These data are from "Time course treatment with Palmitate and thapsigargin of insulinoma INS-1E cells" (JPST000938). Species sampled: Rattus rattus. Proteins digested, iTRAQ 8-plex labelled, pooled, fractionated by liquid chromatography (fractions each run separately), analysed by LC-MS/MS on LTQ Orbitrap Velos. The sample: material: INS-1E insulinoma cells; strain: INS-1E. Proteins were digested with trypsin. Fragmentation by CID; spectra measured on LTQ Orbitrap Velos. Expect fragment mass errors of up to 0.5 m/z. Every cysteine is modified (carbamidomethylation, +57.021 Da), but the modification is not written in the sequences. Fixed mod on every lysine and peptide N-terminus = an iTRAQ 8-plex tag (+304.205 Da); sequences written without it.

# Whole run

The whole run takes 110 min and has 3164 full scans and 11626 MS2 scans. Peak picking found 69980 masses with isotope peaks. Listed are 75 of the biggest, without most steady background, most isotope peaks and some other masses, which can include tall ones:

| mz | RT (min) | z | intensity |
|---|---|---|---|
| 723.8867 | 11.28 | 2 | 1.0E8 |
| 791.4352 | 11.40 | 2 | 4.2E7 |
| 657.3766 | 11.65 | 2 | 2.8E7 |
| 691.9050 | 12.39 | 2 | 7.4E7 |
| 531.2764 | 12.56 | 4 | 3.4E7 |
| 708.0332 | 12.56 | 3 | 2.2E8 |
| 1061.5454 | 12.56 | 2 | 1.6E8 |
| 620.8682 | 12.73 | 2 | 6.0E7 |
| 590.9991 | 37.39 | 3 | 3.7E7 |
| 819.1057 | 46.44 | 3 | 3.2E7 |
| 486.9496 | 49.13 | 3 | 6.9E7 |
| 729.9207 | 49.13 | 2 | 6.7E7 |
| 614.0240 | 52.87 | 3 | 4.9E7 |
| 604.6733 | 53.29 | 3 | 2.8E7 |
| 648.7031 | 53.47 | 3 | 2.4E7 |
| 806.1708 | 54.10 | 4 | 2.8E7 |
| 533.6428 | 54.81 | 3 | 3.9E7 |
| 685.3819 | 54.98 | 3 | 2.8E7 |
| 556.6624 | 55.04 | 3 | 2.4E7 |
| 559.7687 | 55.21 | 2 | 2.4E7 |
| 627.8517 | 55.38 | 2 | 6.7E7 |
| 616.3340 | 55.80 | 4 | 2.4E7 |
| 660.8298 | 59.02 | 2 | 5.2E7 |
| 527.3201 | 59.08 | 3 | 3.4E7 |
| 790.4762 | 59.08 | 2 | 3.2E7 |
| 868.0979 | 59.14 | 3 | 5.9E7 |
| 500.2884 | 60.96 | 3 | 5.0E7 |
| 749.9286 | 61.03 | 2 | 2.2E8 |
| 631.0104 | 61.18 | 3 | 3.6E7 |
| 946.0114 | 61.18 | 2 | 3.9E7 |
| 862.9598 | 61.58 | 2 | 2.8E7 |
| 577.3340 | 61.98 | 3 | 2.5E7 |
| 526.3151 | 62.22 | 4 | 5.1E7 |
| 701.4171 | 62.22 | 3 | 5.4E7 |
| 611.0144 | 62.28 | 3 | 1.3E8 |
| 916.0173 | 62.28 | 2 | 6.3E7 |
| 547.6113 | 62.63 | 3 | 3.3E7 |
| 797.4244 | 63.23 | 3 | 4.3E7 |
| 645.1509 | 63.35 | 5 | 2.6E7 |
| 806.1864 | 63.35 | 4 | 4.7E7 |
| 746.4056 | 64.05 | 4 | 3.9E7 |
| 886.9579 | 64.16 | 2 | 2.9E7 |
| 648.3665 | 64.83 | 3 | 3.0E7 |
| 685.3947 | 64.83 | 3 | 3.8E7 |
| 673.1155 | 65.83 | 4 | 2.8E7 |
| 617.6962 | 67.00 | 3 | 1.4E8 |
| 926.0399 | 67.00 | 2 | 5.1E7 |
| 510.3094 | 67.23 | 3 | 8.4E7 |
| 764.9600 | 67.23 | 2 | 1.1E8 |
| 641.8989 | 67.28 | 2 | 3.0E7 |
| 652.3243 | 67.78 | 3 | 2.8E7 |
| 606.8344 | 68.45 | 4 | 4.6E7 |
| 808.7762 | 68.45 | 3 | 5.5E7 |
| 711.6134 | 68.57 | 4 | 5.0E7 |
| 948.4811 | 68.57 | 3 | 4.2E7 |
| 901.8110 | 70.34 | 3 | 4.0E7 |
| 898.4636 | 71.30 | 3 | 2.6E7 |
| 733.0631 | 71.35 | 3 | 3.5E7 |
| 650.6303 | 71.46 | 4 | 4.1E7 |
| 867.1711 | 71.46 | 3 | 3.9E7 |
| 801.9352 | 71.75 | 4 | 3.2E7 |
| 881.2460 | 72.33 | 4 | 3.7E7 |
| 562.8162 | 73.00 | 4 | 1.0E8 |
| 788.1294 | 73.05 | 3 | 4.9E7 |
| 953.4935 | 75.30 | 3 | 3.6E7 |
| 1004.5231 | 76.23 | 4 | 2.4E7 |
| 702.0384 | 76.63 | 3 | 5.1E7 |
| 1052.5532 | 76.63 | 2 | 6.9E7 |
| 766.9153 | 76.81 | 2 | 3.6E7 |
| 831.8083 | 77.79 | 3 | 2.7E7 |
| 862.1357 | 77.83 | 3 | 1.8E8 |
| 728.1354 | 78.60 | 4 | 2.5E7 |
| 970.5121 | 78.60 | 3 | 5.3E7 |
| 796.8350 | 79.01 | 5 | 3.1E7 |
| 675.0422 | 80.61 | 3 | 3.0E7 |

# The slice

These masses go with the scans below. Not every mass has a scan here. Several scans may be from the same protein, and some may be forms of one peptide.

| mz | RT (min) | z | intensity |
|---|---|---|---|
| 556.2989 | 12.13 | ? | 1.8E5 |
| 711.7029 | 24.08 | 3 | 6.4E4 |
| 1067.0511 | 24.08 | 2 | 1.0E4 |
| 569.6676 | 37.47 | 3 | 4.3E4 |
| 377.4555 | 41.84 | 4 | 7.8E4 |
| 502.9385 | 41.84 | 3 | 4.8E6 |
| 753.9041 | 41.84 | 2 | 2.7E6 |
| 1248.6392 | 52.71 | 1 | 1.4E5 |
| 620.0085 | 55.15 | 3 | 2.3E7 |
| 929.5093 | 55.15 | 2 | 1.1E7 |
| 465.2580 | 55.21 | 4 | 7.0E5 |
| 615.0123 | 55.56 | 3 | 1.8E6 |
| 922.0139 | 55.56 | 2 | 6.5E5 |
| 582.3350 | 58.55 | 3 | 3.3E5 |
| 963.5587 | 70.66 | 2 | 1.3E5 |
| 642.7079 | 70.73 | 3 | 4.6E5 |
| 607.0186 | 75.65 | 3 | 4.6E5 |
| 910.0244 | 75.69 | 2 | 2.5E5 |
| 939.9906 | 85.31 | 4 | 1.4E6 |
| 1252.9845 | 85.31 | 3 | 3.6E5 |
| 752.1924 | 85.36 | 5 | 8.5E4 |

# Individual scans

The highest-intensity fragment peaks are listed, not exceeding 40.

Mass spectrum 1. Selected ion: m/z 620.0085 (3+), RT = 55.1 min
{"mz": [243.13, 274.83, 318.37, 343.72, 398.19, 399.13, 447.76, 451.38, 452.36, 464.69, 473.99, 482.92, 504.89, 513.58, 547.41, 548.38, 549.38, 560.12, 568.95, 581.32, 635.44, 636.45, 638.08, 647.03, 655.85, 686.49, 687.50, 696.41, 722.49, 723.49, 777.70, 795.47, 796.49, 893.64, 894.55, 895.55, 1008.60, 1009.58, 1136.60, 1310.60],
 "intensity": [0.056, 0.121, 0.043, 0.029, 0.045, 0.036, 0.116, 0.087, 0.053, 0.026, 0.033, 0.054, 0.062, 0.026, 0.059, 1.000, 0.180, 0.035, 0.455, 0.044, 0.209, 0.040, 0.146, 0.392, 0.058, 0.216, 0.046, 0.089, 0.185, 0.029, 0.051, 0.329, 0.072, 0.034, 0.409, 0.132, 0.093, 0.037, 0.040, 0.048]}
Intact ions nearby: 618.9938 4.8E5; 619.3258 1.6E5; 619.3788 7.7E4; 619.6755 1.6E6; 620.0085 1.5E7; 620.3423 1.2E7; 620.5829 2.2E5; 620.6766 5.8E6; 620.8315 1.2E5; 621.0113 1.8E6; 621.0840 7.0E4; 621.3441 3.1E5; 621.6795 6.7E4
Likeliest peptide: FEDVVNQSSPK
Reliability: 99%
Not ruled out: none in contention
Protein: Nucleolysin TIAR (Tial1, A0A9K3Y710, Rattus norvegicus)
Annotated peaks: y2++ 274.83, y3++ 318.37, b5++ 447.76, y1 451.38, b1 452.36, y6-H2O++ 473.99, y6++ 482.92, b6++ 504.89, y2 548.38, y2 isotope 549.38, b7++ 568.95, b2 581.32, y3 635.44, y3 isotope 636.45, b9-H2O++ 647.03, b9++ 655.85, b3 696.41, y4 722.49, y4 isotope 723.49, b4 795.47, b4 isotope 796.49, b5 894.55, b5 isotope 895.55, b6 1008.60, b6 isotope 1009.58, b7 1136.60, b9 1310.60

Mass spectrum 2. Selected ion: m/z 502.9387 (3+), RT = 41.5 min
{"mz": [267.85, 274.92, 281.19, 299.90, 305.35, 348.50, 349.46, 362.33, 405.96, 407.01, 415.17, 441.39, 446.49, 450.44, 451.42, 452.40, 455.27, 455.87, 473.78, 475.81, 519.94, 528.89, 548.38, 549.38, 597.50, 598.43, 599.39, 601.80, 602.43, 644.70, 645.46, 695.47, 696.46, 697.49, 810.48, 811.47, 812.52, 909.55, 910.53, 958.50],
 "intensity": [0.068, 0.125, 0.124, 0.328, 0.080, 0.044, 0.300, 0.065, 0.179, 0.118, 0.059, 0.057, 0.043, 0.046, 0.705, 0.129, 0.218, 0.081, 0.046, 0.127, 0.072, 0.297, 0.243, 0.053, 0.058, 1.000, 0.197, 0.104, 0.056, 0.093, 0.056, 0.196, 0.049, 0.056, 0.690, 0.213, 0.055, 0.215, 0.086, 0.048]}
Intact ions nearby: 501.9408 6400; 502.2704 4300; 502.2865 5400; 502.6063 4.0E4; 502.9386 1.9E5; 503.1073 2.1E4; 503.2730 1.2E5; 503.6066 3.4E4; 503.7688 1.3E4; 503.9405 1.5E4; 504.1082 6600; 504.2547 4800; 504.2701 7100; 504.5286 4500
Likeliest peptide: GEGFDVM(ox)K
Reliability: 99%
Not ruled out: none in contention
Protein: Developmentally-regulated GTP-binding protein 2 (Drg2, A6HF46, Rattus norvegicus)
Annotated peaks: b3++ 274.92, y2++ 299.90, b4++ 348.50, y3++ 349.46, b1 362.33, b5++ 405.96, b6-H2O++ 446.49, y1 451.42, y1 isotope 452.40, b6++ 455.27, b7-H2O++ 519.94, b7++ 528.89, b3 548.38, b3 isotope 549.38, y2 598.43, y2 isotope 599.39, b4 695.47, b4 isotope 696.46, y3 697.49, b5 810.48, b5 isotope 811.47, b6 909.55, b6 isotope 910.53

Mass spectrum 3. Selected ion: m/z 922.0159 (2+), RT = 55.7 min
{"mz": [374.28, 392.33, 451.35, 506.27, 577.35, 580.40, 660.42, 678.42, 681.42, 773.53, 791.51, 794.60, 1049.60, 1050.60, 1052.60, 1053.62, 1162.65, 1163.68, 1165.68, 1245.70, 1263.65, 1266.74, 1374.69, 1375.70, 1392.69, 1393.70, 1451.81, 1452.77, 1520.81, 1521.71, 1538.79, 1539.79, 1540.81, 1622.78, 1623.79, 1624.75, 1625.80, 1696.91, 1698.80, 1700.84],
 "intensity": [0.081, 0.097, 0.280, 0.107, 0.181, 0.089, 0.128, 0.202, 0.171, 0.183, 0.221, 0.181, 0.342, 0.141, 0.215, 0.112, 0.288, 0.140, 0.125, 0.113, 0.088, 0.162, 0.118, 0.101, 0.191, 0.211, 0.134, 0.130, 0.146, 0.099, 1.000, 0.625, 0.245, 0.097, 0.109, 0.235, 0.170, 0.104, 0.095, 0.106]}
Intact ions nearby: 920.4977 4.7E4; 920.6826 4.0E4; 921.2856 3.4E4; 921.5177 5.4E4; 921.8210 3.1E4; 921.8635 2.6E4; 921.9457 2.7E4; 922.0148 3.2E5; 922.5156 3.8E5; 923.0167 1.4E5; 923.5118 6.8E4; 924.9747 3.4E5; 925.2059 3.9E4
Likeliest peptide: SGGATIEELTEK
Reliability: 99%
Not ruled out: none in contention
Protein: Protein SON (Son, F1MAQ7, Rattus norvegicus)
Annotated peaks: b1 392.33, y1 451.35, b3 506.27, b4 577.35, y2 580.40, b5-H2O 660.42, b5 678.42, y3 681.42, b6-H2O 773.53, b6 791.51, y4 794.60, b8 1049.60, b8 isotope 1050.60, y6 1052.60, y6 isotope 1053.62, b9 1162.65, b9 isotope 1163.68, y7 1165.68, b10-H2O 1245.70, b10 1263.65, y8 1266.74, b11-H2O 1374.69, b11-H2O isotope 1375.70, b11 1392.69, y11 1451.81, y11 isotope 1452.77

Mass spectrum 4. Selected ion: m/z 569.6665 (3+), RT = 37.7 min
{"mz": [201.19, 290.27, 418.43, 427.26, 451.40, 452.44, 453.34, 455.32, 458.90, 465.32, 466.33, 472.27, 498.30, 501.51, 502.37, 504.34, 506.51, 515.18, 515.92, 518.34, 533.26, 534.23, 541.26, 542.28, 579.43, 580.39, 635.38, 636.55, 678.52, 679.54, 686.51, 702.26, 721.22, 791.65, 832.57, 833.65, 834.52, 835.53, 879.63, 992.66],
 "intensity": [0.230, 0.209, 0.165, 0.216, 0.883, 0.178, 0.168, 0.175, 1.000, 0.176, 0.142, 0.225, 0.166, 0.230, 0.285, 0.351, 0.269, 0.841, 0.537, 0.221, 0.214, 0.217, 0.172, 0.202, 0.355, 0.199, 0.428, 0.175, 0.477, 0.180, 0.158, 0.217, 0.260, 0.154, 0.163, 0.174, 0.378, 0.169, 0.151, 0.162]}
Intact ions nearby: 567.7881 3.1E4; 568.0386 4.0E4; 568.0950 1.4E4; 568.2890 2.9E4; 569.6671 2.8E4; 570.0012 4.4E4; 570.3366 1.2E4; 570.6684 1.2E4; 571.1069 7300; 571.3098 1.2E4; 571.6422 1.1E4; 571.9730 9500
Likeliest peptide: unassigned

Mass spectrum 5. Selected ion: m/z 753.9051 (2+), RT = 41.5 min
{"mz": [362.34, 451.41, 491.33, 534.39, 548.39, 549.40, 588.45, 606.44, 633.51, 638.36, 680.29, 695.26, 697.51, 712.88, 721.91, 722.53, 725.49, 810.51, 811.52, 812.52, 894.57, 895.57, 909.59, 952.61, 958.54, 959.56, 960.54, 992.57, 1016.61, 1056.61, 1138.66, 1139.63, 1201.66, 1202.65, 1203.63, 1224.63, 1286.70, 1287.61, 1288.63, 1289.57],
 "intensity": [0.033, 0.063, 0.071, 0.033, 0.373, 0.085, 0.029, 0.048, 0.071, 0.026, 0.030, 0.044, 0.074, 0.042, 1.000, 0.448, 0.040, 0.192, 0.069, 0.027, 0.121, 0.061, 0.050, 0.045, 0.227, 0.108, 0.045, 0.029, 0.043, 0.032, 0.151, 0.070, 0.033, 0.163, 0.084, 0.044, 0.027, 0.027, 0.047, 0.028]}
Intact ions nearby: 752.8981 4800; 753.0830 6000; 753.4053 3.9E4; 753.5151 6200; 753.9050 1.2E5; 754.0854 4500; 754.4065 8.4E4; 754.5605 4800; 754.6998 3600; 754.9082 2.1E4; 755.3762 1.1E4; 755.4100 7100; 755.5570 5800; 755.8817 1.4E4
Same neutral mass as scan 2, at another charge and at about the same time. Recurring here: that scan's b1, b3, b5, b6, y1 and y3.
Likeliest peptide: GEGFDVM(ox)K
Reliability: 99%
Not ruled out: none in contention
Protein: Developmentally-regulated GTP-binding protein 2 (Drg2, A6HF46, Rattus norvegicus)
Annotated peaks: b1 362.34, y1 451.41, b2 491.33, b3 548.39, b3 isotope 549.40, y3 697.51, b5 810.51, b5 isotope 811.52, b6 909.59, y5 959.56, y5 isotope 960.54, y6 1016.61, b7 1056.61

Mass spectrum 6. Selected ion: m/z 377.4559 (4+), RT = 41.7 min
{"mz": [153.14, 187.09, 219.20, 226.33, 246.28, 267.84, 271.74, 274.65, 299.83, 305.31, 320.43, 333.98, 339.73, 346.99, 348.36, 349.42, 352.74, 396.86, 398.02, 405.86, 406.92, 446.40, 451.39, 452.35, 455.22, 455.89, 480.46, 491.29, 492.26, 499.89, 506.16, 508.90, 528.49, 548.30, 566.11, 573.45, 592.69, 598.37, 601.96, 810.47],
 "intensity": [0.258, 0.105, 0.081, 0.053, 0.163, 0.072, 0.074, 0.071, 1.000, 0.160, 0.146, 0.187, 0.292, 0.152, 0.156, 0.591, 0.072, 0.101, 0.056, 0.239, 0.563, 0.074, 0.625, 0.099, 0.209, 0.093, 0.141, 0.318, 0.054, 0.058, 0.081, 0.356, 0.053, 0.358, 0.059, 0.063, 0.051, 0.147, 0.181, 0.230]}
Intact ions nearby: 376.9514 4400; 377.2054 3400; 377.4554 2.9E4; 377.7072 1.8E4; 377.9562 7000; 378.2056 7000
The same neutral mass as scan 2, at another charge and at about the same time. The peaks in common include scan 2's b4++, b5, b5++, b6++, y1, y2, y2++ and y3++.
Likeliest peptide: GEGFDVM(ox)K
Reliability: 99%
Not ruled out: none in contention
Protein: Developmentally-regulated GTP-binding protein 2 (Drg2, A6HF46, Rattus norvegicus)
Annotated peaks: y1++ 226.33, b2++ 246.28, b3++ 274.65, y2++ 299.83, b4++ 348.36, y3++ 349.42, b5-H2O++ 396.86, b5++ 405.86, y4++ 406.92, b6-H2O++ 446.40, y1 451.39, y1 isotope 452.35, b6++ 455.22, y5++ 480.46, b2 491.29, b2 isotope 492.26, y6-H2O++ 499.89, y6++ 508.90, b3 548.30, y7++ 573.45, y2 598.37, b5 810.47

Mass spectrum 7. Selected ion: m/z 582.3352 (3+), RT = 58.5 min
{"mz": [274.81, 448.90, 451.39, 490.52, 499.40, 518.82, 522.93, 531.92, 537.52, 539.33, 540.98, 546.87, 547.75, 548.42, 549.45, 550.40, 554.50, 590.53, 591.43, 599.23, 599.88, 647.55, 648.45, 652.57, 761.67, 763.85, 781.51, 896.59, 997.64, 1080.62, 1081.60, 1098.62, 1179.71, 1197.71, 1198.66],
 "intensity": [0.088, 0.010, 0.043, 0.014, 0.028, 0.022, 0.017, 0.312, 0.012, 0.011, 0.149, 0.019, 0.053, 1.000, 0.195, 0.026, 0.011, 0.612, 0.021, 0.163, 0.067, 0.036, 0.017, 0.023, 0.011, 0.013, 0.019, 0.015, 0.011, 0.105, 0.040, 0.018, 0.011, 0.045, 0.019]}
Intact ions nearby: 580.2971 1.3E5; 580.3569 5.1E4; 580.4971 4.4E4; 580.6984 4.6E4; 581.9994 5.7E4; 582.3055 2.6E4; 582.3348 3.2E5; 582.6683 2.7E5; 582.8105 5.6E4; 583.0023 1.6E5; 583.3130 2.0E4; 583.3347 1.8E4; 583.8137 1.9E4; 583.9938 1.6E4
Likeliest peptide: SFLEDTTVPK
Reliability: 99%
Not ruled out: none in contention
Protein: Rab-like protein 6 (Rabl6, A6JT87, Rattus norvegicus)
Annotated peaks: y2++ 274.81, y1 451.39, b6++ 499.40, b7-H2O++ 540.98, y7++ 547.75, y2 548.42, y2 isotope 549.45, b8-H2O++ 590.53, b8++ 599.23, y3 647.55, y3 isotope 648.45, b3 652.57, b4 781.51, b5 896.59, b6 997.64, b7-H2O 1080.62, b7-H2O isotope 1081.60, b7 1098.62, b8 1197.71, b8 isotope 1198.66

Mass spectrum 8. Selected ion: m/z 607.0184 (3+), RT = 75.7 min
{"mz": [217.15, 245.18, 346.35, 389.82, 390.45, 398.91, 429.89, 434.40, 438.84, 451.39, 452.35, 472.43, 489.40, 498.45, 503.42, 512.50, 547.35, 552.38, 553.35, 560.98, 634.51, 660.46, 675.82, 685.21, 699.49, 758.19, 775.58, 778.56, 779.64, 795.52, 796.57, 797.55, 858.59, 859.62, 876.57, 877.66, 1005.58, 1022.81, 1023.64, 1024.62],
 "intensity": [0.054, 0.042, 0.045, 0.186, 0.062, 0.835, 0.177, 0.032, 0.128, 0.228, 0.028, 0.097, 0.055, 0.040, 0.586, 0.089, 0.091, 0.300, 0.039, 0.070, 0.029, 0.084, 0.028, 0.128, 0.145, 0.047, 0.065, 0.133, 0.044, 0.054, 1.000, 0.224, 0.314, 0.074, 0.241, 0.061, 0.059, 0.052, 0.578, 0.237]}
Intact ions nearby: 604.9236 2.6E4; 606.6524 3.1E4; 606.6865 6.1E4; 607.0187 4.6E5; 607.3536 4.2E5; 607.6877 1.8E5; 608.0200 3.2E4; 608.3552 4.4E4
Likeliest peptide: ELLDTFPFTK
Reliability: 99%
Not ruled out: none in contention
Protein: Unconventional myosin-VIIb (Myo7b, F1M885, Rattus norvegicus)
Annotated peaks: y4++ 398.91, b5-H2O++ 429.89, b5++ 438.84, y1 451.39, y1 isotope 452.35, y5++ 472.43, b6-H2O++ 503.42, b6++ 512.50, b2 547.35, y2 552.38, y2 isotope 553.35, b7++ 560.98, b8++ 634.51, b3 660.46, b9++ 685.21, y3 699.49, b4 775.58, y4-H2O 778.56, y4-H2O isotope 779.64, y4 796.57, y4 isotope 797.55, b5-H2O 858.59, b5-H2O isotope 859.62, b5 876.57, b5 isotope 877.66, b6-H2O 1005.58, b6 1023.64, b6 isotope 1024.62

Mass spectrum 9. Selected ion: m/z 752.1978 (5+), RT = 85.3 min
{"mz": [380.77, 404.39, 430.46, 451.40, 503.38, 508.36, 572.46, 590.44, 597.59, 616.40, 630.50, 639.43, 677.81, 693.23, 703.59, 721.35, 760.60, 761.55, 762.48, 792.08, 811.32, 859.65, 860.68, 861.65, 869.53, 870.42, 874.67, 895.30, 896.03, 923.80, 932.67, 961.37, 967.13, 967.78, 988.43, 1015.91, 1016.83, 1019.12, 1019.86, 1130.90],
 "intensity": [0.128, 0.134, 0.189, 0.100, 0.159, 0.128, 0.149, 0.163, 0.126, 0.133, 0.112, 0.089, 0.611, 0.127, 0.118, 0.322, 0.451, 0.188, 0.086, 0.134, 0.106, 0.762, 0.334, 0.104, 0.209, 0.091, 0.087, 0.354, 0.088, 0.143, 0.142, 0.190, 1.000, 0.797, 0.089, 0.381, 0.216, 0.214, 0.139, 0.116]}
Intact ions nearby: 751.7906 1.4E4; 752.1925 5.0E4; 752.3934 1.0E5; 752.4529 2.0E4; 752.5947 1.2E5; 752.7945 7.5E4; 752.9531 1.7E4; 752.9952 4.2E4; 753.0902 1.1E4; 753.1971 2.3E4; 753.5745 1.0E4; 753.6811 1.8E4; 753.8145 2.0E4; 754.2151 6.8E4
Likeliest peptide: VVSIGVPVSELLDDPSGPAGSLTSVEFCGGTHLR
Reliability: 90%
Not ruled out: none in contention
Protein: Alanine--tRNA ligase, cytoplasmic (Aars1, P50475, Rattus norvegicus)
Annotated peaks: b1 404.39, b6++ 430.46, b2 503.38, y4-H2O 508.36, b3-H2O 572.46, b3 590.44, y20+++ 677.81, b4 703.59, b5 760.60, b5 isotope 761.55, y23+++ 792.08, b6 859.65, b6 isotope 860.68, y17++ 895.30, y18++ 923.80, y19++ 967.13, y20++ 1015.91, y30+++ 1019.12, y22++ 1130.90

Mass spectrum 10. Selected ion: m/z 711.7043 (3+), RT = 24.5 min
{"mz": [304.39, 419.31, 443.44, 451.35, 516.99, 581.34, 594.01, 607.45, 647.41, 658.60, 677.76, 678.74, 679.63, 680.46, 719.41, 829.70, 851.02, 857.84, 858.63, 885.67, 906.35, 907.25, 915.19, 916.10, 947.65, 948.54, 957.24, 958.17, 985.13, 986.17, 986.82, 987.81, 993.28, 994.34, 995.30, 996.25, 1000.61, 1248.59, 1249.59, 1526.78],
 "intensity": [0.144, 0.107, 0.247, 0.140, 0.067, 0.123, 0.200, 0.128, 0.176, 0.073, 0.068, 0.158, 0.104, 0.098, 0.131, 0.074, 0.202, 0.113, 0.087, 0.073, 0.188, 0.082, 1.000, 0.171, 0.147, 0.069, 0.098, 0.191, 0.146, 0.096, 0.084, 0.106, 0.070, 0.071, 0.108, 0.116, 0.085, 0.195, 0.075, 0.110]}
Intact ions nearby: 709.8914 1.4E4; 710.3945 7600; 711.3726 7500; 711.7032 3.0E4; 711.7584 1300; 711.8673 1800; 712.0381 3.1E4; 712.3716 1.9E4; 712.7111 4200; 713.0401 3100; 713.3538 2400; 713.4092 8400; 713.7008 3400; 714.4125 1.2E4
Likeliest peptide: NGGGEVESVDYDRK
Reliability: 99%
Not ruled out: none in contention
Protein: N-myc (and STAT) interactor (Nmi, A0ABK0L347, Rattus norvegicus)
Annotated peaks: y2++ 304.39, b1 419.31, y4++ 443.44, y1 451.35, y7++ 594.01, y2 607.45, y8++ 658.60, b5 719.41, y12++ 829.70, y13++ 857.84, y4 885.67, b7 947.65, b7 isotope 948.54, y5 1000.61, b10 1248.59, b10 isotope 1249.59, b12 1526.78

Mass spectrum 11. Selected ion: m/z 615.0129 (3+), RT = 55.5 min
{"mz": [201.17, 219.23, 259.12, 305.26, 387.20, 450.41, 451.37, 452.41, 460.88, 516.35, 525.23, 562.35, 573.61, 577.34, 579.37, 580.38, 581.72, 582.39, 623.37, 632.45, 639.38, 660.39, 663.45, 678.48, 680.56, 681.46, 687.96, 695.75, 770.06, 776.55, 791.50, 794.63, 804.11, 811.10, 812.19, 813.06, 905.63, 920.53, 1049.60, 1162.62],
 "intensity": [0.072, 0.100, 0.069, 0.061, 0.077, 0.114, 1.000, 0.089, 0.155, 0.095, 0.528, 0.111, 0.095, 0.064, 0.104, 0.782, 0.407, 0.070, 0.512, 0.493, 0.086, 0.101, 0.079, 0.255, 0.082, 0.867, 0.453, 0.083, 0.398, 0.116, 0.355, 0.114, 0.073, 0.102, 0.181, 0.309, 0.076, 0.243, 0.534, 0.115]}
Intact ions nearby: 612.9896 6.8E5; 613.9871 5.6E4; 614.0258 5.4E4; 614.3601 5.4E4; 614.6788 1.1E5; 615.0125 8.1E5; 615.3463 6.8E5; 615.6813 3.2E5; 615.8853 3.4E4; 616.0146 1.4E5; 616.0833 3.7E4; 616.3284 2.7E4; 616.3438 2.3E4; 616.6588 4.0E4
Same neutral mass as scan 3, in a different charge state and at about the same time. The peaks in common include that scan's b5, b6, b8, b9, y1, y2, y3 and y4.
Likeliest peptide: SGGATIEELTEK
Reliability: 99%
Not ruled out: none in contention
Protein: Protein SON (Son, F1MAQ7, Rattus norvegicus)
Annotated peaks: b6-H2O++ 387.20, y1 451.37, y1 isotope 452.41, b7++ 460.88, b8-H2O++ 516.35, b8++ 525.23, y2-H2O 562.35, b4 577.34, y2 580.38, b9++ 581.72, b10-H2O++ 623.37, b10++ 632.45, b5-H2O or y9-H2O++ 660.39, y3-H2O 663.45, b5 678.48, y3 681.46, b11-H2O++ 687.96, y4-H2O 776.55, b6 791.50, y4 794.63, y5-H2O 905.63, b7 920.53, b8 1049.60, b9 1162.62

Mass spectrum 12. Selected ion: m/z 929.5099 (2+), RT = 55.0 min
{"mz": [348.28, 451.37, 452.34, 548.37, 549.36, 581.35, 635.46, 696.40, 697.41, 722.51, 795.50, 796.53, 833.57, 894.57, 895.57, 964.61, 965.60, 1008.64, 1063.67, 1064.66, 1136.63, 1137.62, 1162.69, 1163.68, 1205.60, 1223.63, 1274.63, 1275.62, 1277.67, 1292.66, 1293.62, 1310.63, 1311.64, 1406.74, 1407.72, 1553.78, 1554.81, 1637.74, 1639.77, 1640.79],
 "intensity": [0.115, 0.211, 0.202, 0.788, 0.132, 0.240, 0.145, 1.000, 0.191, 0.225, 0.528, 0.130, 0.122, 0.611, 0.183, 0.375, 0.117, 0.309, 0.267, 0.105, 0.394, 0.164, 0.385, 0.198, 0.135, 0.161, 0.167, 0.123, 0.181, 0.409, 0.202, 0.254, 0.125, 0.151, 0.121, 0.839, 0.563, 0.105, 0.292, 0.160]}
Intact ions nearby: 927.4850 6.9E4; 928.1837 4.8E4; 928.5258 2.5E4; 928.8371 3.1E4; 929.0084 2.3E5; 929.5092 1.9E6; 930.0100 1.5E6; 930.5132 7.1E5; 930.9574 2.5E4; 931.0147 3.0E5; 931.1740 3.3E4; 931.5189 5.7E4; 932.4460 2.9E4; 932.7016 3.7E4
Same neutral mass as scan 1, in a different charge state and at about the same time. Shared peaks include that scan's b5, b6, b7, b9, y1, y2, y3 and y4.
Likeliest peptide: FEDVVNQSSPK
Reliability: 99%
Not ruled out: none in contention
Protein: Nucleolysin TIAR (Tial1, A0A9K3Y710, Rattus norvegicus)
Annotated peaks: y1 451.37, b1 452.34, y2 548.37, y2 isotope 549.36, b2 581.35, y3 635.46, b3 696.40, b3 isotope 697.41, y4 722.51, b4 795.50, b4 isotope 796.53, y5-NH3 833.57, b5 894.57, b5 isotope 895.57, y6 964.61, y6 isotope 965.60, b6 1008.64, y7 1063.67, y7 isotope 1064.66, b7 1136.63, b7 isotope 1137.62, y8 1162.69, y8 isotope 1163.68, b8-H2O 1205.60, b8 1223.63, y9 1277.67, b9-H2O 1292.66, b9-H2O isotope 1293.62, b9 1310.63, b9 isotope 1311.64, y10 1406.74

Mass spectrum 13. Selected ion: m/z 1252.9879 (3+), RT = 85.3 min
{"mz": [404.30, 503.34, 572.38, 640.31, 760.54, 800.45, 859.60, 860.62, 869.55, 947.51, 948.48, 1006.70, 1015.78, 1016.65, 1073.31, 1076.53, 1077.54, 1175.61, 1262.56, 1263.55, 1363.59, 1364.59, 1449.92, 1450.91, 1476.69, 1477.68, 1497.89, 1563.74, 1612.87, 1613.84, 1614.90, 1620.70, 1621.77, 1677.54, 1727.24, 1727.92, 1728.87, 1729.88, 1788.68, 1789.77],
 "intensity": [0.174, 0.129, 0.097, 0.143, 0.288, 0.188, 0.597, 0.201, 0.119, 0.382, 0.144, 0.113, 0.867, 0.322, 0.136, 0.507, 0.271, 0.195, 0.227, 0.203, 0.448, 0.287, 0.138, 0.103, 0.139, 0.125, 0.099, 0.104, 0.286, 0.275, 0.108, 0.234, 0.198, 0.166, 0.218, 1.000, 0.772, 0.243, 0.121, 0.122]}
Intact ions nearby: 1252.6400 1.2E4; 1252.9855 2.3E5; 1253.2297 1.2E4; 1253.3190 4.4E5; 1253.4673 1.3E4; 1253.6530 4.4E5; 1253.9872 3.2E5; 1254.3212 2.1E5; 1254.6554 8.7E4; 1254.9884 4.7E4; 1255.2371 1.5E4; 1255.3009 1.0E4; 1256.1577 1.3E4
The same neutral mass as scan 9, in a different charge state and at about the same time. Recurring here: scan 9's b1, b2, b5, b6 and y20++.
Likeliest peptide: VVSIGVPVSELLDDPSGPAGSLTSVEFCGGTHLR
Reliability: 99%
Not ruled out: none in contention
Protein: Alanine--tRNA ligase, cytoplasmic (Aars1, P50475, Rattus norvegicus)
Annotated peaks: b1 404.30, b2 503.34, b3-H2O 572.38, y6 640.31, b5 760.54, y7 800.45, b6 859.60, b6 isotope 860.62, y8 947.51, y8 isotope 948.48, y20-H2O++ 1006.70, y20++ 1015.78, y21++ 1073.31, y9 1076.53, y9 isotope 1077.54, y10 1175.61, y11 1262.56, y11 isotope 1263.55, y12 1363.59, y12 isotope 1364.59, y28++ 1449.92, y13 1476.69, y13 isotope 1477.68, b12 1497.89, y14 1563.74, b13 1612.87, b13 isotope 1613.84, y15 1620.70, y15 isotope 1621.77, y33++ 1677.54, b14 1727.92, b14 isotope 1728.87

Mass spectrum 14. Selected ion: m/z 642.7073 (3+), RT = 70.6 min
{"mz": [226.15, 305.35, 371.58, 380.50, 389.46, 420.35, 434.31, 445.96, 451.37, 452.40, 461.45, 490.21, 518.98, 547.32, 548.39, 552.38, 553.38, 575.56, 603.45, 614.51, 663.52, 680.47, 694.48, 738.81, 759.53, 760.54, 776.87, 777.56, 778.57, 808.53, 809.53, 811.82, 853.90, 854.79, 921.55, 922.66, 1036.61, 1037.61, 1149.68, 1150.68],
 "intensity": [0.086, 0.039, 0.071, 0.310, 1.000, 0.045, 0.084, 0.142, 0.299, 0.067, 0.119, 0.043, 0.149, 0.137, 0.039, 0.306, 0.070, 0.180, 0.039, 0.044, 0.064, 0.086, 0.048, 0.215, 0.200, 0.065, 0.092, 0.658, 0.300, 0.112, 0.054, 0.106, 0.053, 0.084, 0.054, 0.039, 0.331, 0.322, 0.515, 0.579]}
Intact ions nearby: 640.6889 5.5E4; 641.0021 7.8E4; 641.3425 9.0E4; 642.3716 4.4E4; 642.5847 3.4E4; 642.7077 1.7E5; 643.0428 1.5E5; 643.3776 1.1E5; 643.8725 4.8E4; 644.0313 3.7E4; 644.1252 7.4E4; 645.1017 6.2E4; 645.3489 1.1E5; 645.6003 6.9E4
Likeliest peptide: EIFNLDLPQTK
Reliability: 99%
Not ruled out: none in contention
Protein: Unconventional myosin-VIIb (Myo7b, F1M885, Rattus norvegicus)
Annotated peaks: y1++ 226.15, y4++ 389.46, b1 434.31, y5++ 445.96, y1 451.37, b5++ 461.45, b6++ 518.98, b2 547.32, b2 isotope 548.39, y2 552.38, y2 isotope 553.38, b7++ 575.56, y3-NH3 663.52, y3 680.47, b3 694.48, b10++ or y10-NH3++ 738.81, y4-H2O 759.53, y4 777.56, y4 isotope 778.57, b4 808.53, b4 isotope 809.53, b5 921.55, b5 isotope 922.66, b6 1036.61, b7 1149.68

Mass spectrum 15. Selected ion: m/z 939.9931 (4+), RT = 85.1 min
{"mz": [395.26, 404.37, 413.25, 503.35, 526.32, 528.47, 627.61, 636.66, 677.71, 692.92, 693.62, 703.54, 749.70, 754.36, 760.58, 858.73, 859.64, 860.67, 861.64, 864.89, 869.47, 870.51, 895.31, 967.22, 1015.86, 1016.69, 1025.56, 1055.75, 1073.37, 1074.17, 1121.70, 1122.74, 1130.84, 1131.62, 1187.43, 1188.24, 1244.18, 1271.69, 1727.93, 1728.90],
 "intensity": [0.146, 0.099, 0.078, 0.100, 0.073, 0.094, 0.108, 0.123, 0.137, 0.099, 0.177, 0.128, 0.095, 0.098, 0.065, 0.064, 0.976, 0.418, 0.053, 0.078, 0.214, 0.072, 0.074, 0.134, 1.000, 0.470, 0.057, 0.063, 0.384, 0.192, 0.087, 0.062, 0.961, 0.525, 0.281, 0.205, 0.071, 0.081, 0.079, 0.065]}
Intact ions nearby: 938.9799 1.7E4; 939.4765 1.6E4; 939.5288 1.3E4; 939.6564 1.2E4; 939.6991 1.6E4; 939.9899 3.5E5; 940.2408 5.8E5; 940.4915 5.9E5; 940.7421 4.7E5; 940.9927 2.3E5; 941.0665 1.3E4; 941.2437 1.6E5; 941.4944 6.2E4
The same neutral mass as scan 13, in a different charge state and at about the same time. The peaks in common include that scan's b1, b2, b5, b6, b14, y20++ and y21++.
Likeliest peptide: VVSIGVPVSELLDDPSGPAGSLTSVEFCGGTHLR
Reliability: 90%
Not ruled out: none in contention
Protein: Alanine--tRNA ligase, cytoplasmic (Aars1, P50475, Rattus norvegicus)
Annotated peaks: b1 404.37, b2 503.35, y4 526.32, b8++ 528.47, b10++ 636.66, y20+++ 677.71, b11++ 692.92, b4 703.54, b12++ 749.70, y22+++ 754.36, b5 760.58, b6 859.64, b6 isotope 860.67, y17++ 895.31, y19++ 967.22, y20++ 1015.86, b8 1055.75, y21++ 1073.37, y22-H2O++ 1121.70, y22++ 1130.84, y23++ 1187.43, b10 1271.69, b14 1727.93, b14 isotope 1728.90

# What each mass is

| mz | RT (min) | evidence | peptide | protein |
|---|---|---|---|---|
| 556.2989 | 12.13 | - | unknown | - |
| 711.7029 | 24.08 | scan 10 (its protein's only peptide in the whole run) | NGGGEVESVDYDRK | Nmi (rests on one peptide) |
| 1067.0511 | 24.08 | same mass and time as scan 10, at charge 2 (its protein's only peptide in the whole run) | NGGGEVESVDYDRK | Nmi (rests on one peptide) |
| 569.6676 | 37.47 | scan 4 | unknown | - |
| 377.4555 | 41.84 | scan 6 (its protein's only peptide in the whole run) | GEGFDVM(ox)K | Drg2 (rests on one peptide) |
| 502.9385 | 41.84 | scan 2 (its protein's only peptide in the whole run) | GEGFDVM(ox)K | Drg2 (rests on one peptide) |
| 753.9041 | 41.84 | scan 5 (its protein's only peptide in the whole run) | GEGFDVM(ox)K | Drg2 (rests on one peptide) |
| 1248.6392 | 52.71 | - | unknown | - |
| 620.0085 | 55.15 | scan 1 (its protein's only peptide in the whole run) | FEDVVNQSSPK | Tial1 (rests on one peptide) |
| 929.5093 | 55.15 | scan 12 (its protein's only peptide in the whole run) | FEDVVNQSSPK | Tial1 (rests on one peptide) |
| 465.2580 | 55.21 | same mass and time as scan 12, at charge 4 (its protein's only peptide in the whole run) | FEDVVNQSSPK | Tial1 (rests on one peptide) |
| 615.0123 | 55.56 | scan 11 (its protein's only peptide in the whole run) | SGGATIEELTEK | Son (rests on one peptide) |
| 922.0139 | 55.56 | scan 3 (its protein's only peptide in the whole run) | SGGATIEELTEK | Son (rests on one peptide) |
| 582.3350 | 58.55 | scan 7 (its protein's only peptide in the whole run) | SFLEDTTVPK | Rabl6 (rests on one peptide) |
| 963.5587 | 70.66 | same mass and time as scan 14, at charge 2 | EIFNLDLPQTK | Myo7b |
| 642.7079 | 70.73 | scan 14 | EIFNLDLPQTK | Myo7b |
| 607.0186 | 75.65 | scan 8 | ELLDTFPFTK | Myo7b |
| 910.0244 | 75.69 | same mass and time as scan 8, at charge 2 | ELLDTFPFTK | Myo7b |
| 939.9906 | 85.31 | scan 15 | VVSIGVPVSELLDDPSGPAGSLTSVEFCGGTHLR | Aars1 |
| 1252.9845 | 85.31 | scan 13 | VVSIGVPVSELLDDPSGPAGSLTSVEFCGGTHLR | Aars1 |
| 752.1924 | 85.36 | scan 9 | VVSIGVPVSELLDDPSGPAGSLTSVEFCGGTHLR | Aars1 |

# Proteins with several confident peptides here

- Scans 8 and 14: 2 peptides of Unconventional myosin-VIIb (Myo7b, F1M885, Rattus norvegicus). These scans cover residues 591-601 and 2046-2055 of its 2152 residues.